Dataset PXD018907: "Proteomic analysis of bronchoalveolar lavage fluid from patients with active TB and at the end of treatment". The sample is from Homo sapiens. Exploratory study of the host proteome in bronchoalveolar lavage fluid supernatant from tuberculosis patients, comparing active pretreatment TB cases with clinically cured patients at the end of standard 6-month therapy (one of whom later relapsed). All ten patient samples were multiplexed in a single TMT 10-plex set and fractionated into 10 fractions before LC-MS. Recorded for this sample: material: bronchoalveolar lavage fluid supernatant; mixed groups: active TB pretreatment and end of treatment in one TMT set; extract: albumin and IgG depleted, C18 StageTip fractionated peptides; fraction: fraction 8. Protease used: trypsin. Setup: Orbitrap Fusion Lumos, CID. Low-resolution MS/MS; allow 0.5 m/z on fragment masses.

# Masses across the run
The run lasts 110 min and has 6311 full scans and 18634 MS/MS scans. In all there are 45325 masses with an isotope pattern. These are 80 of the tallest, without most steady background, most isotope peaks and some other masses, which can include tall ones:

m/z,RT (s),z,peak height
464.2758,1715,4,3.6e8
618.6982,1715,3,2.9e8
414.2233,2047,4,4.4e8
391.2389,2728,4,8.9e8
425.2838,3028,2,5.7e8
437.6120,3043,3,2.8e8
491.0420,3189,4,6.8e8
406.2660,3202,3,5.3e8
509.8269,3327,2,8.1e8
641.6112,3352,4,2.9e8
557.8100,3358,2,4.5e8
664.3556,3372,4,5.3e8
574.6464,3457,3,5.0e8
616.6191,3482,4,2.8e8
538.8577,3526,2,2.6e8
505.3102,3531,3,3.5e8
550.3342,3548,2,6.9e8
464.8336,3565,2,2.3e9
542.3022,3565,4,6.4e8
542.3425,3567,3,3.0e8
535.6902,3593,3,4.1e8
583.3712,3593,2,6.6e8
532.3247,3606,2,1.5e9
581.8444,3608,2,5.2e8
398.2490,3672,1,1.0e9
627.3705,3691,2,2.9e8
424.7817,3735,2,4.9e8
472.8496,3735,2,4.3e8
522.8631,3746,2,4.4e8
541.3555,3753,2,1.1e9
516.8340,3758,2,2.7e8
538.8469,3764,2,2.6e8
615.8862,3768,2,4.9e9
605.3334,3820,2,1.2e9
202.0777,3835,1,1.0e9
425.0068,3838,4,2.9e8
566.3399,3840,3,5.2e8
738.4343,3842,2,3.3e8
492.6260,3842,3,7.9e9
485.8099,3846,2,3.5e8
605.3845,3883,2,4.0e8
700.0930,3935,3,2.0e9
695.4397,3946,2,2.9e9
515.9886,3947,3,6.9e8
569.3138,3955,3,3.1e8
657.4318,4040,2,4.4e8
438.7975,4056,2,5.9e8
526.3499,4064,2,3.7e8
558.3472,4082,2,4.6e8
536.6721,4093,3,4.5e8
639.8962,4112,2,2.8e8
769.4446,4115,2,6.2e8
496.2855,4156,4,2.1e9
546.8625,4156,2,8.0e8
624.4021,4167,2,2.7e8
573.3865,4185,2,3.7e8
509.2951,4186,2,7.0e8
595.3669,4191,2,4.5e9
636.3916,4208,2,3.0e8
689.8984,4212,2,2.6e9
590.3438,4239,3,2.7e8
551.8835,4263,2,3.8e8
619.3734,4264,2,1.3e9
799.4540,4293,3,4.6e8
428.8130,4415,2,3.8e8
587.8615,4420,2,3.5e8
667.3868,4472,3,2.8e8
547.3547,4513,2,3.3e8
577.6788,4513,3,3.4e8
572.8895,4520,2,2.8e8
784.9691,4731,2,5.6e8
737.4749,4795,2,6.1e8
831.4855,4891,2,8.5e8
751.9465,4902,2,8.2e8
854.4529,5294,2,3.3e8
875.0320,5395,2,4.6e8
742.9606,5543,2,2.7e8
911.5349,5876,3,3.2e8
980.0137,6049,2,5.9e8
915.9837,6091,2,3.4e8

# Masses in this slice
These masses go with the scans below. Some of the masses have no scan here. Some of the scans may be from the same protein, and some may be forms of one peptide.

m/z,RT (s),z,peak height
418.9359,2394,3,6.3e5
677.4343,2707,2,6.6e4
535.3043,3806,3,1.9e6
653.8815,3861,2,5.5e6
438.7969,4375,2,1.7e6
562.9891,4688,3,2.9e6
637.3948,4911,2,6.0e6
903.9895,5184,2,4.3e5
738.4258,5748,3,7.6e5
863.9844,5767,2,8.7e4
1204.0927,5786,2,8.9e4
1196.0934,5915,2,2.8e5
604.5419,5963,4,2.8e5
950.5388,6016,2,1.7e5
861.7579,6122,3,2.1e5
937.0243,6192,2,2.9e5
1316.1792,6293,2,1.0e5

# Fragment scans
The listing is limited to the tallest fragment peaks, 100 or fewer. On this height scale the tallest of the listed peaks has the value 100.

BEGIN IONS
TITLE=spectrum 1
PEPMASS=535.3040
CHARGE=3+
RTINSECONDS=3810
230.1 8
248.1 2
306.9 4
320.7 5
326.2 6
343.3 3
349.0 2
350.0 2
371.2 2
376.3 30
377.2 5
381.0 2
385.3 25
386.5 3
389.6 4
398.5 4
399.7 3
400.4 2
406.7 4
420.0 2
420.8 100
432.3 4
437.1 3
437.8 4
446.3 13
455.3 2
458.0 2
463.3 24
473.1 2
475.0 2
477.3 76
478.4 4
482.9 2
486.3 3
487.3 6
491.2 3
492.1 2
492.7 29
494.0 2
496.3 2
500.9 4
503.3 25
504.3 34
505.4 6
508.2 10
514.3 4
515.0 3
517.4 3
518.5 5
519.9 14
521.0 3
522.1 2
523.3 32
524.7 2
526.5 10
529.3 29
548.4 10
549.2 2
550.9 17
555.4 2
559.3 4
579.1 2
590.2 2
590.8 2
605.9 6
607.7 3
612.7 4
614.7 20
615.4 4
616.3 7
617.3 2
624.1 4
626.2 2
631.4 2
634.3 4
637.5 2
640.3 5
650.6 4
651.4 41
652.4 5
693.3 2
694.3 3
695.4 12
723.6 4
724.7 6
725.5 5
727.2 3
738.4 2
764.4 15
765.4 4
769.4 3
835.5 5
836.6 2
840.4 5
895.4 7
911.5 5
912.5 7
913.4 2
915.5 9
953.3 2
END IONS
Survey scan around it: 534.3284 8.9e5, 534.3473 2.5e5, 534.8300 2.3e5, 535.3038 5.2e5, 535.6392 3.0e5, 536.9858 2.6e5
Peak assignments: y1 at 376.3, y2 at 504.3, y3 at 651.4, y4 at 764.4, y5 at 835.5, b2 at 503.3, b3 at 640.3, b4 at 769.4, b4^2+ at 385.3, b5 at 840.4, b5^2+ at 420.8, b6^2+ at 477.3, b7^2+ at 550.9, b8^2+ at 614.7, prec-H2O^3+ at 529.3, y1 isotope at 377.2, y2 isotope at 505.4, y3 isotope at 652.4, y4 isotope at 765.4, y5 isotope at 836.6
Proposed peptide: (tmt)-WSHEALFQK(tmt) [firm]
Source protein: Galectin-3-binding protein (LGALS3BP, Q08380)

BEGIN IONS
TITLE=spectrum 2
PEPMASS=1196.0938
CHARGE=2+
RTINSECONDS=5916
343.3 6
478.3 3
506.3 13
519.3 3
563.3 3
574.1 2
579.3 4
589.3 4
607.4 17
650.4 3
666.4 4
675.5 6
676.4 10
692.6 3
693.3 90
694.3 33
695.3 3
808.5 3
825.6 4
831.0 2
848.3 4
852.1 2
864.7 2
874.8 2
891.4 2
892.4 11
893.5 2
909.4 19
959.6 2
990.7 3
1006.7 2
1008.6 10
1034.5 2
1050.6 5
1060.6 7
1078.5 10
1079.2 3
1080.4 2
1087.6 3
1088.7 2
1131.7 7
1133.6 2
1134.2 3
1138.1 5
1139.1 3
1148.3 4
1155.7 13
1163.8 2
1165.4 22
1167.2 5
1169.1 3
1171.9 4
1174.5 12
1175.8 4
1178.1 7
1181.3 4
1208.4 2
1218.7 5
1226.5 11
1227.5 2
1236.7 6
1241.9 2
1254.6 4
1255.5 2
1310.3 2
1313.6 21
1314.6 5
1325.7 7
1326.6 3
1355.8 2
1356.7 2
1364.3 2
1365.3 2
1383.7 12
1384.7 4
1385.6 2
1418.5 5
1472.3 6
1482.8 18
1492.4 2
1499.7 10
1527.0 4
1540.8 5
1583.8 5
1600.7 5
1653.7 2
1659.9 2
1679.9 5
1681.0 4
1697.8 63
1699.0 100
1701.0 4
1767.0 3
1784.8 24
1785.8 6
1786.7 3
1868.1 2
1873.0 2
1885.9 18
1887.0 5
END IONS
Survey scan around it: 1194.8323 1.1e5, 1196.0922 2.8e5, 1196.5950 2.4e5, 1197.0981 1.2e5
Peak assignments: y4 at 519.3, y6 at 693.3, y8 at 909.4, y9 at 1008.6, y10 at 1155.7, y11 at 1226.5, y12 at 1313.6, y13 at 1499.7, y14 at 1600.7, y15 at 1697.8, y16 at 1784.8, y17 at 1885.9, b1 at 343.3, b2 at 506.3, b3 at 607.4, b6 at 892.4, b7 at 1078.5, b9 at 1236.7, b10 at 1383.7, b11 at 1482.8, b12 at 1583.8, b13 at 1699.0, b15 at 1873.0, y8-H2O at 891.4, b4-H2O at 676.4, b7-H2O at 1060.6, b9-H2O at 1218.7, a2 at 478.3, a3 at 579.3, a4 at 666.4, a7 at 1050.6, b6 isotope at 893.5, y11 isotope at 1227.5, y12 isotope at 1314.6, b10 isotope at 1384.7, y17 isotope at 1887.0
Proposed peptide: (tmt)-IYTSPTWSAFVTDSSWSAR [firm]
Source protein: Galectin-3-binding protein (LGALS3BP, Q08380)

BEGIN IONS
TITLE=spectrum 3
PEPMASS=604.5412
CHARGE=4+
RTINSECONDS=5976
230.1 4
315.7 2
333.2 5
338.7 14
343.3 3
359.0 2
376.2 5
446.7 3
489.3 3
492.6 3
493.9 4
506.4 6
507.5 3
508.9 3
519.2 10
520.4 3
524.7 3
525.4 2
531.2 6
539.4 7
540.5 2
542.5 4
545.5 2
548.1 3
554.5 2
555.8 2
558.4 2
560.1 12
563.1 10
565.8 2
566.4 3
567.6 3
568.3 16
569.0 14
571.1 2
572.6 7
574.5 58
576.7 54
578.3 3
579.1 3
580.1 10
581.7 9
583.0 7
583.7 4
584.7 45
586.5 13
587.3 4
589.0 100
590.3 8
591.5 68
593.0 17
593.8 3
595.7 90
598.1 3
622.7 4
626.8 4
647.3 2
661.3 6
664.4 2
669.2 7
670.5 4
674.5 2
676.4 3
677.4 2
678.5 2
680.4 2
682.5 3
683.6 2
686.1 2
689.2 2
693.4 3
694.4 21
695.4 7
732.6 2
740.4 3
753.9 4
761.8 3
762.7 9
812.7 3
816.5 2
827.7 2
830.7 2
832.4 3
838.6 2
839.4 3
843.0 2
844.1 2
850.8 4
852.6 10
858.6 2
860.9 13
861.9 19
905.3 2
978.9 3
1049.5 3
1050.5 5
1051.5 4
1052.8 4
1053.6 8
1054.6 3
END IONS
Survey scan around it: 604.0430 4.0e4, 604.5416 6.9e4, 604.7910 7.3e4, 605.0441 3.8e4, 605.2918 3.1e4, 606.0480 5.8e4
Against scan 2, the neutral mass is about 23.96 Da heavier. Shared peaks include scan 2's b1, b2, y4 and y6.
Peak assignments: y3 at 333.2, y4 at 519.2, y6 at 693.4, y7 at 832.4, y10^2+ at 590.3, y13^2+ at 762.7, b1 at 343.3, b2 at 506.4, b4 at 694.4, y15-H2O^2+ at 852.6, y10-NH3^2+ or y10-H2O^2+ at 581.7, b13^2+ or y15^2+ at 861.9, y4 isotope at 520.4, b4 isotope at 695.4
Proposed peptide: (tmt)-IYTSPTWSAFVTDSSWSAR, carrying an aluminium ion in place of three protons (+23.958 Da) at an undetermined site [good]
Source protein: Galectin-3-binding protein (LGALS3BP, Q08380)

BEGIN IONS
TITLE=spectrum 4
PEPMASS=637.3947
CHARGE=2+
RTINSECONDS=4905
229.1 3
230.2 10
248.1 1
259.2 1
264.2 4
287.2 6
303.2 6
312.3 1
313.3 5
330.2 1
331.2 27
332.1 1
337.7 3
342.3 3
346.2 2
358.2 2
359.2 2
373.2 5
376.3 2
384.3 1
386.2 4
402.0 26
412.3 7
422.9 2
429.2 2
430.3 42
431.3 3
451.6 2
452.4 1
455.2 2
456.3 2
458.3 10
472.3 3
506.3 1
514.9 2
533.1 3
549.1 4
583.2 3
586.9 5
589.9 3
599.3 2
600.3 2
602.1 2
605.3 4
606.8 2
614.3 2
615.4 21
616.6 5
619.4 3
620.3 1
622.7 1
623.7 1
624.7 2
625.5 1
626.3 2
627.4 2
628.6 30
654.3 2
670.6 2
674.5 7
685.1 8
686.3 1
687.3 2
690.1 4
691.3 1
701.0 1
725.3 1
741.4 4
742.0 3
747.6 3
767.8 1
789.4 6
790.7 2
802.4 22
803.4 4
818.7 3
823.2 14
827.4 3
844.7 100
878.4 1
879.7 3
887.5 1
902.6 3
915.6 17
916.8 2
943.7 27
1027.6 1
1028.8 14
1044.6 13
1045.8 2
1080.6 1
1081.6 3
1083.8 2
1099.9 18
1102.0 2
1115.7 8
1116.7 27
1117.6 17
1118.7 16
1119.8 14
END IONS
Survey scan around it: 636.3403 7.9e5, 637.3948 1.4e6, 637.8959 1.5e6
Peak assignments: y6 at 747.6, y7 at 844.7, y8 at 943.7, b1 at 331.2, b2 at 430.3, b4 at 674.5, b5 at 802.4, b6 at 915.6, b7 at 1028.8, b8 at 1099.9, y2-NH3 at 229.1, y3-NH3 at 342.3, y7-NH3 at 827.4, b2-H2O at 412.3, a1 at 303.2, prec-H2O^2+ at 628.6, b2 isotope at 431.3, b5 isotope at 803.4
Proposed peptide: (tmt)-TVPFQLLAR [firm]
Source protein: Galectin-3-binding protein (LGALS3BP, Q08380)

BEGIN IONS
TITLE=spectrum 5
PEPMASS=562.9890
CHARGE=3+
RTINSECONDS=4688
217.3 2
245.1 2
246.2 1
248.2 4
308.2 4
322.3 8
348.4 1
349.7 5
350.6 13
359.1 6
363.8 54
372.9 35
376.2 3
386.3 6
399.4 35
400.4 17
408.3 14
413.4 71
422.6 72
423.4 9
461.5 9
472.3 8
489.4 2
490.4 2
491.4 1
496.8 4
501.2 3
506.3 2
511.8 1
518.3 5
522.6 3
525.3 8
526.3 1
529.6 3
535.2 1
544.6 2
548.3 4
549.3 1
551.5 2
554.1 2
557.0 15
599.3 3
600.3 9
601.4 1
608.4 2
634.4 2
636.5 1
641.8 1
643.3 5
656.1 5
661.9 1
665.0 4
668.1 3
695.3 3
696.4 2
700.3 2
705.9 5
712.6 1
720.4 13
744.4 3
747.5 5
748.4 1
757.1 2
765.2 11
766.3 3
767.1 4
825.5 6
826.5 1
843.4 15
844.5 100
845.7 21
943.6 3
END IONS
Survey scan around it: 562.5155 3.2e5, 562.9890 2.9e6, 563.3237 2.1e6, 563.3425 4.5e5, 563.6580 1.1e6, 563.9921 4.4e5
Against scan 4, this peptide measures about 413.17 Da heavier. The peaks in common include scan 4's y6, y7 and y8. Moved by the same mass: scan 4's b1 to 744.4 (b4 here), b2 to 843.4 (b5 here).
Peak assignments: y5 at 600.3, y6 at 747.5, y7 at 844.5, y8 at 943.6, b2 at 506.3, b3 at 643.3, b3^2+ at 322.3, b4 at 744.4, b4^2+ at 372.9, b5 at 843.4, b8^2+ at 608.4, b5-H2O at 825.5, y7^2+ or b5^2+ at 422.6, y4 or y8^2+ at 472.3, prec-H2O^3+ at 557.0, y5 isotope at 601.4, y6 isotope at 748.4, b5-H2O isotope at 826.5, y7 isotope at 845.7
Proposed peptide: (tmt)-EFHTVPFQLLAR [firm]
Source protein: Galectin-3-binding protein (LGALS3BP, Q08380)

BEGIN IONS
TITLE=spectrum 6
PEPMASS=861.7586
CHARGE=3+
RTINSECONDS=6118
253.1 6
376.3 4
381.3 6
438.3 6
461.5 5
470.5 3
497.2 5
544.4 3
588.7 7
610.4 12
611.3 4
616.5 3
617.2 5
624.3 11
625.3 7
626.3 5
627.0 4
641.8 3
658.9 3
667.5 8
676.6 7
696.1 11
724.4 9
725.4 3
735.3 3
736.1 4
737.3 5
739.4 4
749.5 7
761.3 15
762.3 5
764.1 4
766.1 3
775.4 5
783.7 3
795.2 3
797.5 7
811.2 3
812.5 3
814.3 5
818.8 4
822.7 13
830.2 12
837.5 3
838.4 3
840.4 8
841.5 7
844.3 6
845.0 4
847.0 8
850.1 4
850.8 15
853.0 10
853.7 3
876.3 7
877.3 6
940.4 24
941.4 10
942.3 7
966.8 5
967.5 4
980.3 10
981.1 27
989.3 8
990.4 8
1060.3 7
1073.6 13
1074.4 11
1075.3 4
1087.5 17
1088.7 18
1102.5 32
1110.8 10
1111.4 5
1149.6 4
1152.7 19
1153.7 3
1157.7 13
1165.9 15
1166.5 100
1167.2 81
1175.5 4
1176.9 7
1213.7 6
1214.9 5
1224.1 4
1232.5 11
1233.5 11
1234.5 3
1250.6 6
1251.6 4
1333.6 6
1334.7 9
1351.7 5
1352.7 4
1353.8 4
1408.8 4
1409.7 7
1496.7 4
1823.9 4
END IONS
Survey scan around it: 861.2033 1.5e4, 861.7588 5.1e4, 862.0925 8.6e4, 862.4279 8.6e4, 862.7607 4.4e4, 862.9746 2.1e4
Peak assignments: y2 at 253.1, y4 at 438.3, y5 at 624.3, y6 at 761.3, y7 at 876.3, y8 at 989.3, y9 at 1175.5, y10 at 1232.5, y12 at 1496.7, y13^2+ at 822.7, b3 at 497.2, b4 at 610.4, b5 at 724.4, b7 at 940.4, b8 at 1087.5, b9 at 1250.6, b10 at 1351.7, b11 at 1408.8, b15^2+ at 980.3, b16^2+ at 1073.6, b17^2+ at 1102.5, b18^2+ at 1166.5, y11^2+ or b10-H2O^2+ at 667.5, b4 isotope at 611.3, b5 isotope at 725.4, y6 isotope at 762.3, b7 isotope at 941.4, b9 isotope at 1251.6, b10 isotope at 1352.7
Proposed peptide: (tmt)-GPLINSEFYTGWLDHWGQPH [firm]
Source protein: Beta-galactosidase (GLB1, P16278)

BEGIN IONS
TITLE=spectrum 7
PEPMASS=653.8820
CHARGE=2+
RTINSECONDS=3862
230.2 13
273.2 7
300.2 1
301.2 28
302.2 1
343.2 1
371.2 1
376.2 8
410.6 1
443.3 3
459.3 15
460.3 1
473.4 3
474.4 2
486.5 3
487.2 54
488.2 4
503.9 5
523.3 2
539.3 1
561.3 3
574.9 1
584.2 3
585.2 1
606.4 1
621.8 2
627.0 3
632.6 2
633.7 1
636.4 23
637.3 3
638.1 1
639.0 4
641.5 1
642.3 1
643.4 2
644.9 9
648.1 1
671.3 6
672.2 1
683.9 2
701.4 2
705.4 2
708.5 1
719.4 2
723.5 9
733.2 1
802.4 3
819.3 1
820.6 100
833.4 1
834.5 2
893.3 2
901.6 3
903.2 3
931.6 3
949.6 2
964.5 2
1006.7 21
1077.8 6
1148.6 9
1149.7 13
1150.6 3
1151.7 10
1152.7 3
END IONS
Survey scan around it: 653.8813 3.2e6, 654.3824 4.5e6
Peak assignments: y1 at 376.2, y3 at 636.4, y4 at 723.5, y5 at 820.6, y6 at 1006.7, y6^2+ at 503.9, b1 at 301.2, b2 at 487.2, b3 at 584.2, b4 at 671.3, b6 at 931.6, y5-H2O at 802.4, a1 at 273.2, a2 at 459.3, a4 at 643.4, prec-H2O^2+ at 644.9, b2 isotope at 488.2, b3 isotope at 585.2, y3 isotope at 637.3, b4 isotope at 672.2
Proposed peptide: (tmt)-AWPSPYK(tmt) [firm]
Source protein: Retinoic acid-induced protein 3 (GPRC5A, Q8NFJ5)

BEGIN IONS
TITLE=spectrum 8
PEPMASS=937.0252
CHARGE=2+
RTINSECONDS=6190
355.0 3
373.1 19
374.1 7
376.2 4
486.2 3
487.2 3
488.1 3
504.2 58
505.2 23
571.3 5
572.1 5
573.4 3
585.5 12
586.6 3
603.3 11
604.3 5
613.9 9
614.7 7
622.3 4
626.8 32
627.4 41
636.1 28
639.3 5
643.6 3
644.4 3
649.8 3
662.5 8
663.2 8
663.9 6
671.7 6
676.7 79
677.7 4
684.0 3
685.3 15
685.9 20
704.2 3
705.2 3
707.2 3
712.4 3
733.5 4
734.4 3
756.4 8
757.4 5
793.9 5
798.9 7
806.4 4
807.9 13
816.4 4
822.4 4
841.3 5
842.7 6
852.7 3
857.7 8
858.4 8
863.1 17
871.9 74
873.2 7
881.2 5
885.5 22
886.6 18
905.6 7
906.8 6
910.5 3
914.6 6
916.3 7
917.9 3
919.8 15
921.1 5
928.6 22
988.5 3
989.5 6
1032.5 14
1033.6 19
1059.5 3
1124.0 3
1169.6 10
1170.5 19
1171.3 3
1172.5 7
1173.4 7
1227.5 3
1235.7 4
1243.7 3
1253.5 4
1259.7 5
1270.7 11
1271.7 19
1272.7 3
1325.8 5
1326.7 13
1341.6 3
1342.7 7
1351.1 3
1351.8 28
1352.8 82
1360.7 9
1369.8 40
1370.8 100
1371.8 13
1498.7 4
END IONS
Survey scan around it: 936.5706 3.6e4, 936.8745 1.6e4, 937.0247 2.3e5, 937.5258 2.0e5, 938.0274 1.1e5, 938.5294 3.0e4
Peak assignments: y4 at 504.2, y5 at 603.3, y7 at 841.3, y8 at 988.5, b5 at 756.4, b6 at 885.5, b7 at 1032.5, b8 at 1169.6, b9 at 1270.7, b9^2+ at 636.1, b10 at 1369.8, b10^2+ at 685.3, b13^2+ at 871.9, b9-NH3 at 1253.5, b10-H2O at 1351.8, b8^2+ or y5-H2O at 585.5, y4 isotope at 505.2, y5 isotope at 604.3, b5 isotope at 757.4
Proposed peptide: (tmt)-TLQALEFHTVPFQL [firm]
Source protein: Galectin-3-binding protein (LGALS3BP, Q08380)

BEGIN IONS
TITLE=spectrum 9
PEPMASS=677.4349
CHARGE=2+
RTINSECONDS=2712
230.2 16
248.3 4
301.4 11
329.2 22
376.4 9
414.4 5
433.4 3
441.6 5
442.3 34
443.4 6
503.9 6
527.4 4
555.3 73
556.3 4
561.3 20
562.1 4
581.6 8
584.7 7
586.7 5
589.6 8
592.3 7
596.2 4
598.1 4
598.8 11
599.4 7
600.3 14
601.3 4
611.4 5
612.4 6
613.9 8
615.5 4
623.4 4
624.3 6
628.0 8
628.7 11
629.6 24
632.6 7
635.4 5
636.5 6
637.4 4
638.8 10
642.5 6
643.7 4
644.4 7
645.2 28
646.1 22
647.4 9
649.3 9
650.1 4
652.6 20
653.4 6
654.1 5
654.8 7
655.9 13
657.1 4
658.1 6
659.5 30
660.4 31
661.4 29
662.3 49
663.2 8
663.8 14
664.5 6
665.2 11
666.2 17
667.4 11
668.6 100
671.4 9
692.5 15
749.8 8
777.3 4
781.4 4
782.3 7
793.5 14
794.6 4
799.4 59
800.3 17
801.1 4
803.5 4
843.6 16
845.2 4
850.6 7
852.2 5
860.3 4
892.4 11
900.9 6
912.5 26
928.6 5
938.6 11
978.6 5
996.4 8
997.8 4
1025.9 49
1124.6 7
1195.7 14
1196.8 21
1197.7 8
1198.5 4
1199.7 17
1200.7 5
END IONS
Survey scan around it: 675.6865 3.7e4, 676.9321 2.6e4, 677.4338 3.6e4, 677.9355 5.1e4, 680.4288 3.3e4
Peak assignments: y1 at 376.4, y3 at 561.3, y4 at 662.3, y5 at 799.4, y6 at 912.5, b1 at 329.2, b2 at 442.3, b3 at 555.3, b4 at 692.5, b5 at 793.5, b6 at 850.6, b7 at 978.6, y4-H2O at 644.4, y5-H2O at 781.4, a2 at 414.4, a3 at 527.4, prec-H2O^2+ at 668.6, b2 isotope at 443.4, b3 isotope at 556.3, y4 isotope at 663.2, b5 isotope at 794.6, y5 isotope at 800.3
Proposed peptide: (tmt)-VLLHTGQK(tmt) [firm]
Source protein: Aldo-keto reductase family 1 member A1 (AKR1A1, P14550)

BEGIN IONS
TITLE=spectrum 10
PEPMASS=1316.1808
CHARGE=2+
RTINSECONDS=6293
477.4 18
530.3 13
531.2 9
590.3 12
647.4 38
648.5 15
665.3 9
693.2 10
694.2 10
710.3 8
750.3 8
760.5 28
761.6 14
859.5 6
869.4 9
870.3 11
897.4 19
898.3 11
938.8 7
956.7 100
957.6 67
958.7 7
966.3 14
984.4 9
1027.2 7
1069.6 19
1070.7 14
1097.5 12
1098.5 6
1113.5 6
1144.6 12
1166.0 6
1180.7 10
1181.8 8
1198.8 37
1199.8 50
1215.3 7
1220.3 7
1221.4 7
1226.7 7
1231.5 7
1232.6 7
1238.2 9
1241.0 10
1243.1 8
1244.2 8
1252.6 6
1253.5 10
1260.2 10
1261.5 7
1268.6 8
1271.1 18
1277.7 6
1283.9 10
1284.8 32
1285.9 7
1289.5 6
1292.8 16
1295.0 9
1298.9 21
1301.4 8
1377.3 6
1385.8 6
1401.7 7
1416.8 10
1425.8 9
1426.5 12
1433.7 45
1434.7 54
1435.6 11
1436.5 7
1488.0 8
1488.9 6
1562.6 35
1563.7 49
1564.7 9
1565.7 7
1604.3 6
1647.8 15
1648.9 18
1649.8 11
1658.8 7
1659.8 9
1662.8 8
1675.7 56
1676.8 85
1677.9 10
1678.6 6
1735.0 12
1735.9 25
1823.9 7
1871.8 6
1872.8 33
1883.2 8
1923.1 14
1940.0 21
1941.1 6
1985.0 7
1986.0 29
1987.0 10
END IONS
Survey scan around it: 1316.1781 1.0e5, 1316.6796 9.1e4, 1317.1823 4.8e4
Peak assignments: y2 at 477.4, y3 at 590.3, y4 at 647.4, y5 at 760.5, y6 at 859.5, y7 at 956.7, y8 at 1069.6, y9 at 1198.8, y12 at 1488.0, y13 at 1647.8, y14 at 1735.0, b2 at 530.3, b4 at 750.3, b5 at 897.4, b6 at 984.4, b7 at 1144.6, b8 at 1231.5, b10 at 1433.7, b11 at 1562.6, b12 at 1675.7, b14 at 1871.8, b15 at 1985.0, y9-H2O at 1180.7, b12-NH3 at 1658.8, a3 at 665.3, a5 at 869.4, y4 isotope at 648.5, y5 isotope at 761.6, b5 isotope at 898.3, y7 isotope at 957.6, y8 isotope at 1070.7, y12 isotope at 1488.9, y13 isotope at 1648.9
Proposed peptide: (tmt)-WNYGFSC(cam)SSDELPVLGLTK(tmt) [firm]
Source protein: Galectin-3-binding protein (LGALS3BP, Q08380)

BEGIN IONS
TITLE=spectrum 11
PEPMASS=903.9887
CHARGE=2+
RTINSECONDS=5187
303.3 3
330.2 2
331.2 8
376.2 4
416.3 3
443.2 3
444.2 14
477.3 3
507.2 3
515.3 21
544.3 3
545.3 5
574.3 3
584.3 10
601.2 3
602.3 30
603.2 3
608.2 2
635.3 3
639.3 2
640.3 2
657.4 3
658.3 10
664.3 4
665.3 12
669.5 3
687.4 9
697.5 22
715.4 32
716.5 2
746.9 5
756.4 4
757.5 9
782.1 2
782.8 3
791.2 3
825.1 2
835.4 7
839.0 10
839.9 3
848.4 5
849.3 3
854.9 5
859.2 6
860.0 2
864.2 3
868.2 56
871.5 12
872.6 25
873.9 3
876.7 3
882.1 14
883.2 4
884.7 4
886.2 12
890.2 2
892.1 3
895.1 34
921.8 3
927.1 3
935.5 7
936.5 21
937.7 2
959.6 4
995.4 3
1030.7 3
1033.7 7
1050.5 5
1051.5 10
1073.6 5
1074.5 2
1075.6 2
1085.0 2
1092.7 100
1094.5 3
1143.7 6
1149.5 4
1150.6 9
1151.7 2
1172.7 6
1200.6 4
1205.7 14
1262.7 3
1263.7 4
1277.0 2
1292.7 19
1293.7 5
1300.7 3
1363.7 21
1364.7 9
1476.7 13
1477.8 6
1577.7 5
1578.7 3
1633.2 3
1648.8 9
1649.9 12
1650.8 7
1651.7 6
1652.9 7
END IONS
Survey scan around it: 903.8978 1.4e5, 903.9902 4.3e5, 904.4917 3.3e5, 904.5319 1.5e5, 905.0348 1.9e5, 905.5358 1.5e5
Peak assignments: y5 at 507.2, y7 at 635.3, y10 at 848.4, y11 at 995.4, y12 at 1092.7, y13 at 1205.7, y14 at 1292.7, y15 at 1363.7, y16 at 1476.7, b1 at 331.2, b2 at 444.2, b3 at 515.3, b4 at 602.3, b5 at 715.4, b7 at 959.6, b9 at 1073.6, b10 at 1172.7, b12 at 1300.7, b4-H2O at 584.3, b5-H2O at 697.5, a2 at 416.3, a4 at 574.3, a5 at 687.4, prec-H2O^2+ at 895.1, b4 isotope at 603.2, b5 isotope at 716.5, y10 isotope at 849.3, y14 isotope at 1293.7, y15 isotope at 1364.7, y16 isotope at 1477.8
Proposed peptide: (tmt)-TLASLPFGGVGASGMGR [firm]
Source protein: Aldehyde dehydrogenase family 3 member B1 (ALDH3B1, P43353)

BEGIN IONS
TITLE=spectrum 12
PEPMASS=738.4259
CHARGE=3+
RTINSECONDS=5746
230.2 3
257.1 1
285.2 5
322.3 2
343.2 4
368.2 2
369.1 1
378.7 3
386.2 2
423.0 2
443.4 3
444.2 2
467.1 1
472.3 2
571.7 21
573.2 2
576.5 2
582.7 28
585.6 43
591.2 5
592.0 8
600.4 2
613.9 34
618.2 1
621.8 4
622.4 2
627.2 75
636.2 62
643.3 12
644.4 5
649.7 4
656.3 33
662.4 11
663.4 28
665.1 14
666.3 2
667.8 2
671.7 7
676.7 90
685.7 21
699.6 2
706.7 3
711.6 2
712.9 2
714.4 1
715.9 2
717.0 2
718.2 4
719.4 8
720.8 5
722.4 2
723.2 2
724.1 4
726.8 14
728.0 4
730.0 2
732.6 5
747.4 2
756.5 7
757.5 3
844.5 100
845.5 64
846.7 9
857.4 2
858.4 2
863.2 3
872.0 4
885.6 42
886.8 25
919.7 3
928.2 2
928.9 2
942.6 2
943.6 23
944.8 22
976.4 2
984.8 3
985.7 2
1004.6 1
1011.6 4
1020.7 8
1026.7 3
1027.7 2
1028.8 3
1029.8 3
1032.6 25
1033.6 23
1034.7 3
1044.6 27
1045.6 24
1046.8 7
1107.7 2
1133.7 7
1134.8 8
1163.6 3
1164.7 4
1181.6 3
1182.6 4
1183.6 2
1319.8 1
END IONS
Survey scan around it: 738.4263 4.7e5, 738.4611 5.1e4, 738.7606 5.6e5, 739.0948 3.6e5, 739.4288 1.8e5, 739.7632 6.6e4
Compared with scan 8, this peptide measures about 340.22 Da heavier. Shared peaks include scan 8's b5, b7, b9^2+ and b10^2+. Shifted by that mass: scan 8's y4 to 844.5 (y7 here), y5 to 943.6 (y8 here), y7 to 1181.6 (y10 here).
Peak assignments: y5 at 600.4, y7 at 844.5, y8 at 943.6, y9 at 1044.6, y10 at 1181.6, y11^2+ at 665.1, b4 at 643.3, b5 at 756.5, b7 at 1032.6, b8^2+ at 585.6, b9^2+ at 636.2, b10^2+ at 685.7, b14^2+ at 928.2, b15^2+ at 984.8, y10-NH3 at 1164.7, b9-H2O^2+ or b9-NH3^2+ at 627.2, b6 or y15^2+ at 885.6, b4 isotope at 644.4, b5 isotope at 757.5, y7 isotope at 845.5
Proposed peptide: (tmt)-TLQALEFHTVPFQLLAR [firm]
Source protein: Galectin-3-binding protein (LGALS3BP, Q08380)

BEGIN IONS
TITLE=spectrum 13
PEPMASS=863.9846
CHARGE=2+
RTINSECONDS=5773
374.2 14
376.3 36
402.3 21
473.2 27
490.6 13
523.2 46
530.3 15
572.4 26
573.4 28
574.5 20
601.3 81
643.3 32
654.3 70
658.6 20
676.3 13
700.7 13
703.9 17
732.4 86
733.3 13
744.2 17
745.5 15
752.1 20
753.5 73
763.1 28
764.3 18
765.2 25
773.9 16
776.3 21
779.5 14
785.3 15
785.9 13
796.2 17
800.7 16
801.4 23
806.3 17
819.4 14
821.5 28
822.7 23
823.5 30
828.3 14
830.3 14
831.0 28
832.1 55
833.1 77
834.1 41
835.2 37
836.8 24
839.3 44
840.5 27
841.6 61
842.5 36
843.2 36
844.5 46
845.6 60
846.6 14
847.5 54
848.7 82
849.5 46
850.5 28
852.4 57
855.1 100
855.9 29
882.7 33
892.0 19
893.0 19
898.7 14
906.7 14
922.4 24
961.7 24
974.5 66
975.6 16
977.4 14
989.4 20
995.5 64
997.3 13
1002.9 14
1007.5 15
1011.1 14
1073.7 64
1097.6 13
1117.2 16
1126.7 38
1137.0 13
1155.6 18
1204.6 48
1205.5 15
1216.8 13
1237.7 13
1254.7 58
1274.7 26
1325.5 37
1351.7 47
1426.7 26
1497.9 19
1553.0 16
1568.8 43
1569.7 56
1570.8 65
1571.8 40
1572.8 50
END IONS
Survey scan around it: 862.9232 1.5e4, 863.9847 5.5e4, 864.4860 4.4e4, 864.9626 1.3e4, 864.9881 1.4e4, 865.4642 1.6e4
Peak assignments: y1 at 376.3, y2 at 523.2, y3 at 654.3, y4 at 753.5, y6 at 995.5, y7 at 1126.7, y8 at 1254.7, y9 at 1325.5, y10 at 1426.7, b2 at 402.3, b3 at 473.2, b4 at 601.3, b5 at 732.4, b6 at 845.6, b7 at 974.5, b8 at 1073.7, b9 at 1204.6, b10 at 1351.7, y8-NH3 at 1237.7, a2 at 374.2, a4 at 573.4, prec-H2O^2+ at 855.1, b5 isotope at 733.3, b6 isotope at 846.6, b7 isotope at 975.6, b9 isotope at 1205.5
Proposed peptide: (tmt)-ATAQMLEVMFK(tmt) [firm]
Source protein: Lipopolysaccharide-binding protein (LBP, P18428)

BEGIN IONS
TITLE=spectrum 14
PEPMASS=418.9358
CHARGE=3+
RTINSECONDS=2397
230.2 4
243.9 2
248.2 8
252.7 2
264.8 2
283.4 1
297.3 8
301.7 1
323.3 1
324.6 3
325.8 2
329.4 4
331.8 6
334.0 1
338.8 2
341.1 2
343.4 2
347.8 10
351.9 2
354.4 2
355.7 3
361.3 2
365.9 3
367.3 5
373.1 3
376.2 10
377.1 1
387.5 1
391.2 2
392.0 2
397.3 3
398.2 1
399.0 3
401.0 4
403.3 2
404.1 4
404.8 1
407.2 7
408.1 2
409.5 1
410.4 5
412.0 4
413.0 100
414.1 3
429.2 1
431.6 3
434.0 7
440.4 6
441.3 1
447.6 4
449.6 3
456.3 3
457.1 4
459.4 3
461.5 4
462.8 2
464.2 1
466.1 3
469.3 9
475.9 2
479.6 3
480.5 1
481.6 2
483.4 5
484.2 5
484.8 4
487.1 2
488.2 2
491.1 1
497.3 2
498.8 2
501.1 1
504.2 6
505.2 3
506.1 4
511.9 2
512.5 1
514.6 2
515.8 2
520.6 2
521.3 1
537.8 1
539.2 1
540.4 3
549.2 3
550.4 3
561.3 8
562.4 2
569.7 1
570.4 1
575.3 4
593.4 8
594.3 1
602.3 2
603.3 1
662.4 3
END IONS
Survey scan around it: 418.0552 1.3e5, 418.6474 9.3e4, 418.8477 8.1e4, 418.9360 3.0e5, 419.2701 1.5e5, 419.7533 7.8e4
Against scan 9, the neutral mass is about 99.07 Da lighter. Shared peaks include scan 9's y3 and y4. Moved by the same mass: scan 9's b3 to 456.3 (b2 here), b4 to 593.4 (b3 here).
Peak assignments: y3 at 561.3, y4 at 662.4, b2 at 456.3, b3 at 593.4, b3^2+ at 297.3, b4^2+ at 347.8, y1 or b5^2+ at 376.2, prec-H2O^3+ at 413.0, y3 isotope at 562.4, b3 isotope at 594.3
Proposed peptide: (tmt)-LLHTGQK(tmt) [good]
Source protein: Aldo-keto reductase family 1 member A1 (AKR1A1, P14550) (or a close relative)

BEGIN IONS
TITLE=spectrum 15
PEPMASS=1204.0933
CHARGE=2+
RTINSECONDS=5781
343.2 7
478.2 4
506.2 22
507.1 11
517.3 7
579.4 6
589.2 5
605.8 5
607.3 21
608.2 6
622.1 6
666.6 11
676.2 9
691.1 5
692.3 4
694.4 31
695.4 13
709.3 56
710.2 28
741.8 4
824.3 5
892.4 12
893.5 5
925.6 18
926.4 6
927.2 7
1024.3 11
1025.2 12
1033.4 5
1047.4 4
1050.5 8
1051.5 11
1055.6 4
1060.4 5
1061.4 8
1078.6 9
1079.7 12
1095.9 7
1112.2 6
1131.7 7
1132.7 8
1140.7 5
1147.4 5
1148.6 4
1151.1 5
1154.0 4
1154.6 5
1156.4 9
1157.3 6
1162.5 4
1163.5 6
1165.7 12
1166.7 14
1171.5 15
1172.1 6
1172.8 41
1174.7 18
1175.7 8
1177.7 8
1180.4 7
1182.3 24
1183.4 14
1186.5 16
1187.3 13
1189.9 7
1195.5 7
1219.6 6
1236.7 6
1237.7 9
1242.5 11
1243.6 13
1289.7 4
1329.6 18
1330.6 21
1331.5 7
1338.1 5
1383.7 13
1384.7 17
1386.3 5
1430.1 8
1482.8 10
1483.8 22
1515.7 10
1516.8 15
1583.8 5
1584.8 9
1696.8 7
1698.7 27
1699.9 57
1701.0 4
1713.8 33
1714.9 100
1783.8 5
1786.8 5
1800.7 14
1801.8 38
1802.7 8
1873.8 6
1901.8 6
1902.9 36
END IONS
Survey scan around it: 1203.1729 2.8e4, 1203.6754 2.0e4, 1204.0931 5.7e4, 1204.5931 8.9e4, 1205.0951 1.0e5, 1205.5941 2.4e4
Compared with scan 2, this peptide measures about 16.00 Da heavier. Shared peaks include scan 2's b2, b3, b7, b9, b10, b11, b12 and b13. Shifted by that mass: that scan's y6 to 709.3, y9 to 1024.3, y10 to 1171.5, y11 to 1242.5, y12 to 1329.6.
Peak assignments: y6 at 709.3, y7 at 824.3, y9 at 1024.3, y10 at 1171.5, y11 at 1242.5, y12 at 1329.6, y13 at 1515.7, y15 at 1713.8, y16 at 1800.7, y17 at 1901.8, b1 at 343.2, b2 at 506.2, b3 at 607.3, b4 at 694.4, b7 at 1078.6, b8 at 1165.7, b9 at 1236.7, b10 at 1383.7, b11 at 1482.8, b12 at 1583.8, b13 at 1698.7, y4-H2O at 517.3, y15-NH3 at 1696.8, y16-NH3 at 1783.8, b4-H2O at 676.2, b9-NH3 at 1219.6, a2 at 478.2, a3 at 579.4, a7 at 1050.5, b3 isotope at 608.2, b4 isotope at 695.4, y6 isotope at 710.2
Proposed peptide: (tmt)-IYTSPTWSAFVTDSSW(ox)SAR [fair]
Source protein: Galectin-3-binding protein (LGALS3BP, Q08380), if the peptide is right

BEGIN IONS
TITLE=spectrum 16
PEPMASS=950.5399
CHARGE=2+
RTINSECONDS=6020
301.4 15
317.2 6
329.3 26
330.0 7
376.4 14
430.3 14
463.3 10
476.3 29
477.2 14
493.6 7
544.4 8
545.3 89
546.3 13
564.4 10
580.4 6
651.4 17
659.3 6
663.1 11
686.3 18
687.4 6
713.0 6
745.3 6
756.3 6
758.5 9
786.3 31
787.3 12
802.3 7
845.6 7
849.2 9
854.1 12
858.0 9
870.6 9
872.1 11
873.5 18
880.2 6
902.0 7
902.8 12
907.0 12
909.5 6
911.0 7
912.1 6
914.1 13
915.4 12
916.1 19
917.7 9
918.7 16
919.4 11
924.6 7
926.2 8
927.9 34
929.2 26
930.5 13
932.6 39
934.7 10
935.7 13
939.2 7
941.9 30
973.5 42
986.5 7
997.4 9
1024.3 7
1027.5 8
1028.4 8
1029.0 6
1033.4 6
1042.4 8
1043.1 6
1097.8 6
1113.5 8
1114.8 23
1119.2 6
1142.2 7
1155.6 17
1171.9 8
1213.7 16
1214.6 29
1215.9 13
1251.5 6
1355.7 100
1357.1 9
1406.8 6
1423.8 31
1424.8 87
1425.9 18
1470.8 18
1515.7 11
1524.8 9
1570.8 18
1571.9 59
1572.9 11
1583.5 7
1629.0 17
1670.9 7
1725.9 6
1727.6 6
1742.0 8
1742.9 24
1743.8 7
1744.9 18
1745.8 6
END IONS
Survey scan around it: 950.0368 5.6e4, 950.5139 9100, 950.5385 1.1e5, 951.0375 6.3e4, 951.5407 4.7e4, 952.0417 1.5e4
Peak assignments: y1 at 376.4, y2 at 463.3, y3 at 564.4, y4 at 651.4, y7 at 1042.4, y8 at 1155.6, y10 at 1355.7, y11 at 1470.8, b1 at 317.2, b2 at 430.3, b3 at 545.3, b5 at 745.3, b7 at 973.5, b12 at 1524.8, y6-H2O at 909.5, prec-H2O^2+ at 941.9
Proposed peptide: (tmt)-SIN(deam)SILDYISTSK(tmt) [firm]
Source protein: COP9 signalosome complex subunit 2 (COPS2, P61201)

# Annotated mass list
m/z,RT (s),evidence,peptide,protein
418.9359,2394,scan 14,(tmt)-LLHTGQK(tmt),AKR1A1 (or a close relative)
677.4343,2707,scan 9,(tmt)-VLLHTGQK(tmt),AKR1A1
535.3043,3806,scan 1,(tmt)-WSHEALFQK(tmt),LGALS3BP
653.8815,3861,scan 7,(tmt)-AWPSPYK(tmt),GPRC5A
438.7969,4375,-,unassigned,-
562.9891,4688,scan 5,(tmt)-EFHTVPFQLLAR,LGALS3BP
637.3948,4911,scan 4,(tmt)-TVPFQLLAR,LGALS3BP
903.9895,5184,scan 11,(tmt)-TLASLPFGGVGASGMGR,ALDH3B1
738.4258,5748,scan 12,(tmt)-TLQALEFHTVPFQLLAR,LGALS3BP
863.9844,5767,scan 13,(tmt)-ATAQMLEVMFK(tmt),LBP
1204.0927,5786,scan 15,(tmt)-IYTSPTWSAFVTDSSW(ox)SAR (uncertain),"LGALS3BP, if the peptide is right"
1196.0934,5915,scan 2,(tmt)-IYTSPTWSAFVTDSSWSAR,LGALS3BP
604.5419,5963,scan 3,"(tmt)-IYTSPTWSAFVTDSSWSAR, carrying an aluminium ion in place of three protons (+23.958 Da) at an undetermined site",LGALS3BP
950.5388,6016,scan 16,(tmt)-SIN(deam)SILDYISTSK(tmt),COPS2
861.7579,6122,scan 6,(tmt)-GPLINSEFYTGWLDHWGQPH,GLB1
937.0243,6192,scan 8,(tmt)-TLQALEFHTVPFQL,LGALS3BP
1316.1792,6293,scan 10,(tmt)-WNYGFSC(cam)SSDELPVLGLTK(tmt),LGALS3BP

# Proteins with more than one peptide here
- Scans 1, 2, 3, 4, 5, 8, 10 and 12: 7 peptides of Galectin-3-binding protein (LGALS3BP, Q08380). These scans cover residues 367-375, 377-393, 408-426 and 490-508 of its 585 residues. Scan 15 may belong here too.
- Scans 9 and 14: 2 peptides of Aldo-keto reductase family 1 member A1 (AKR1A1, P14550). These scans cover residues 6-13 of its 325 residues. 1 of the peptides could also come from a close relative.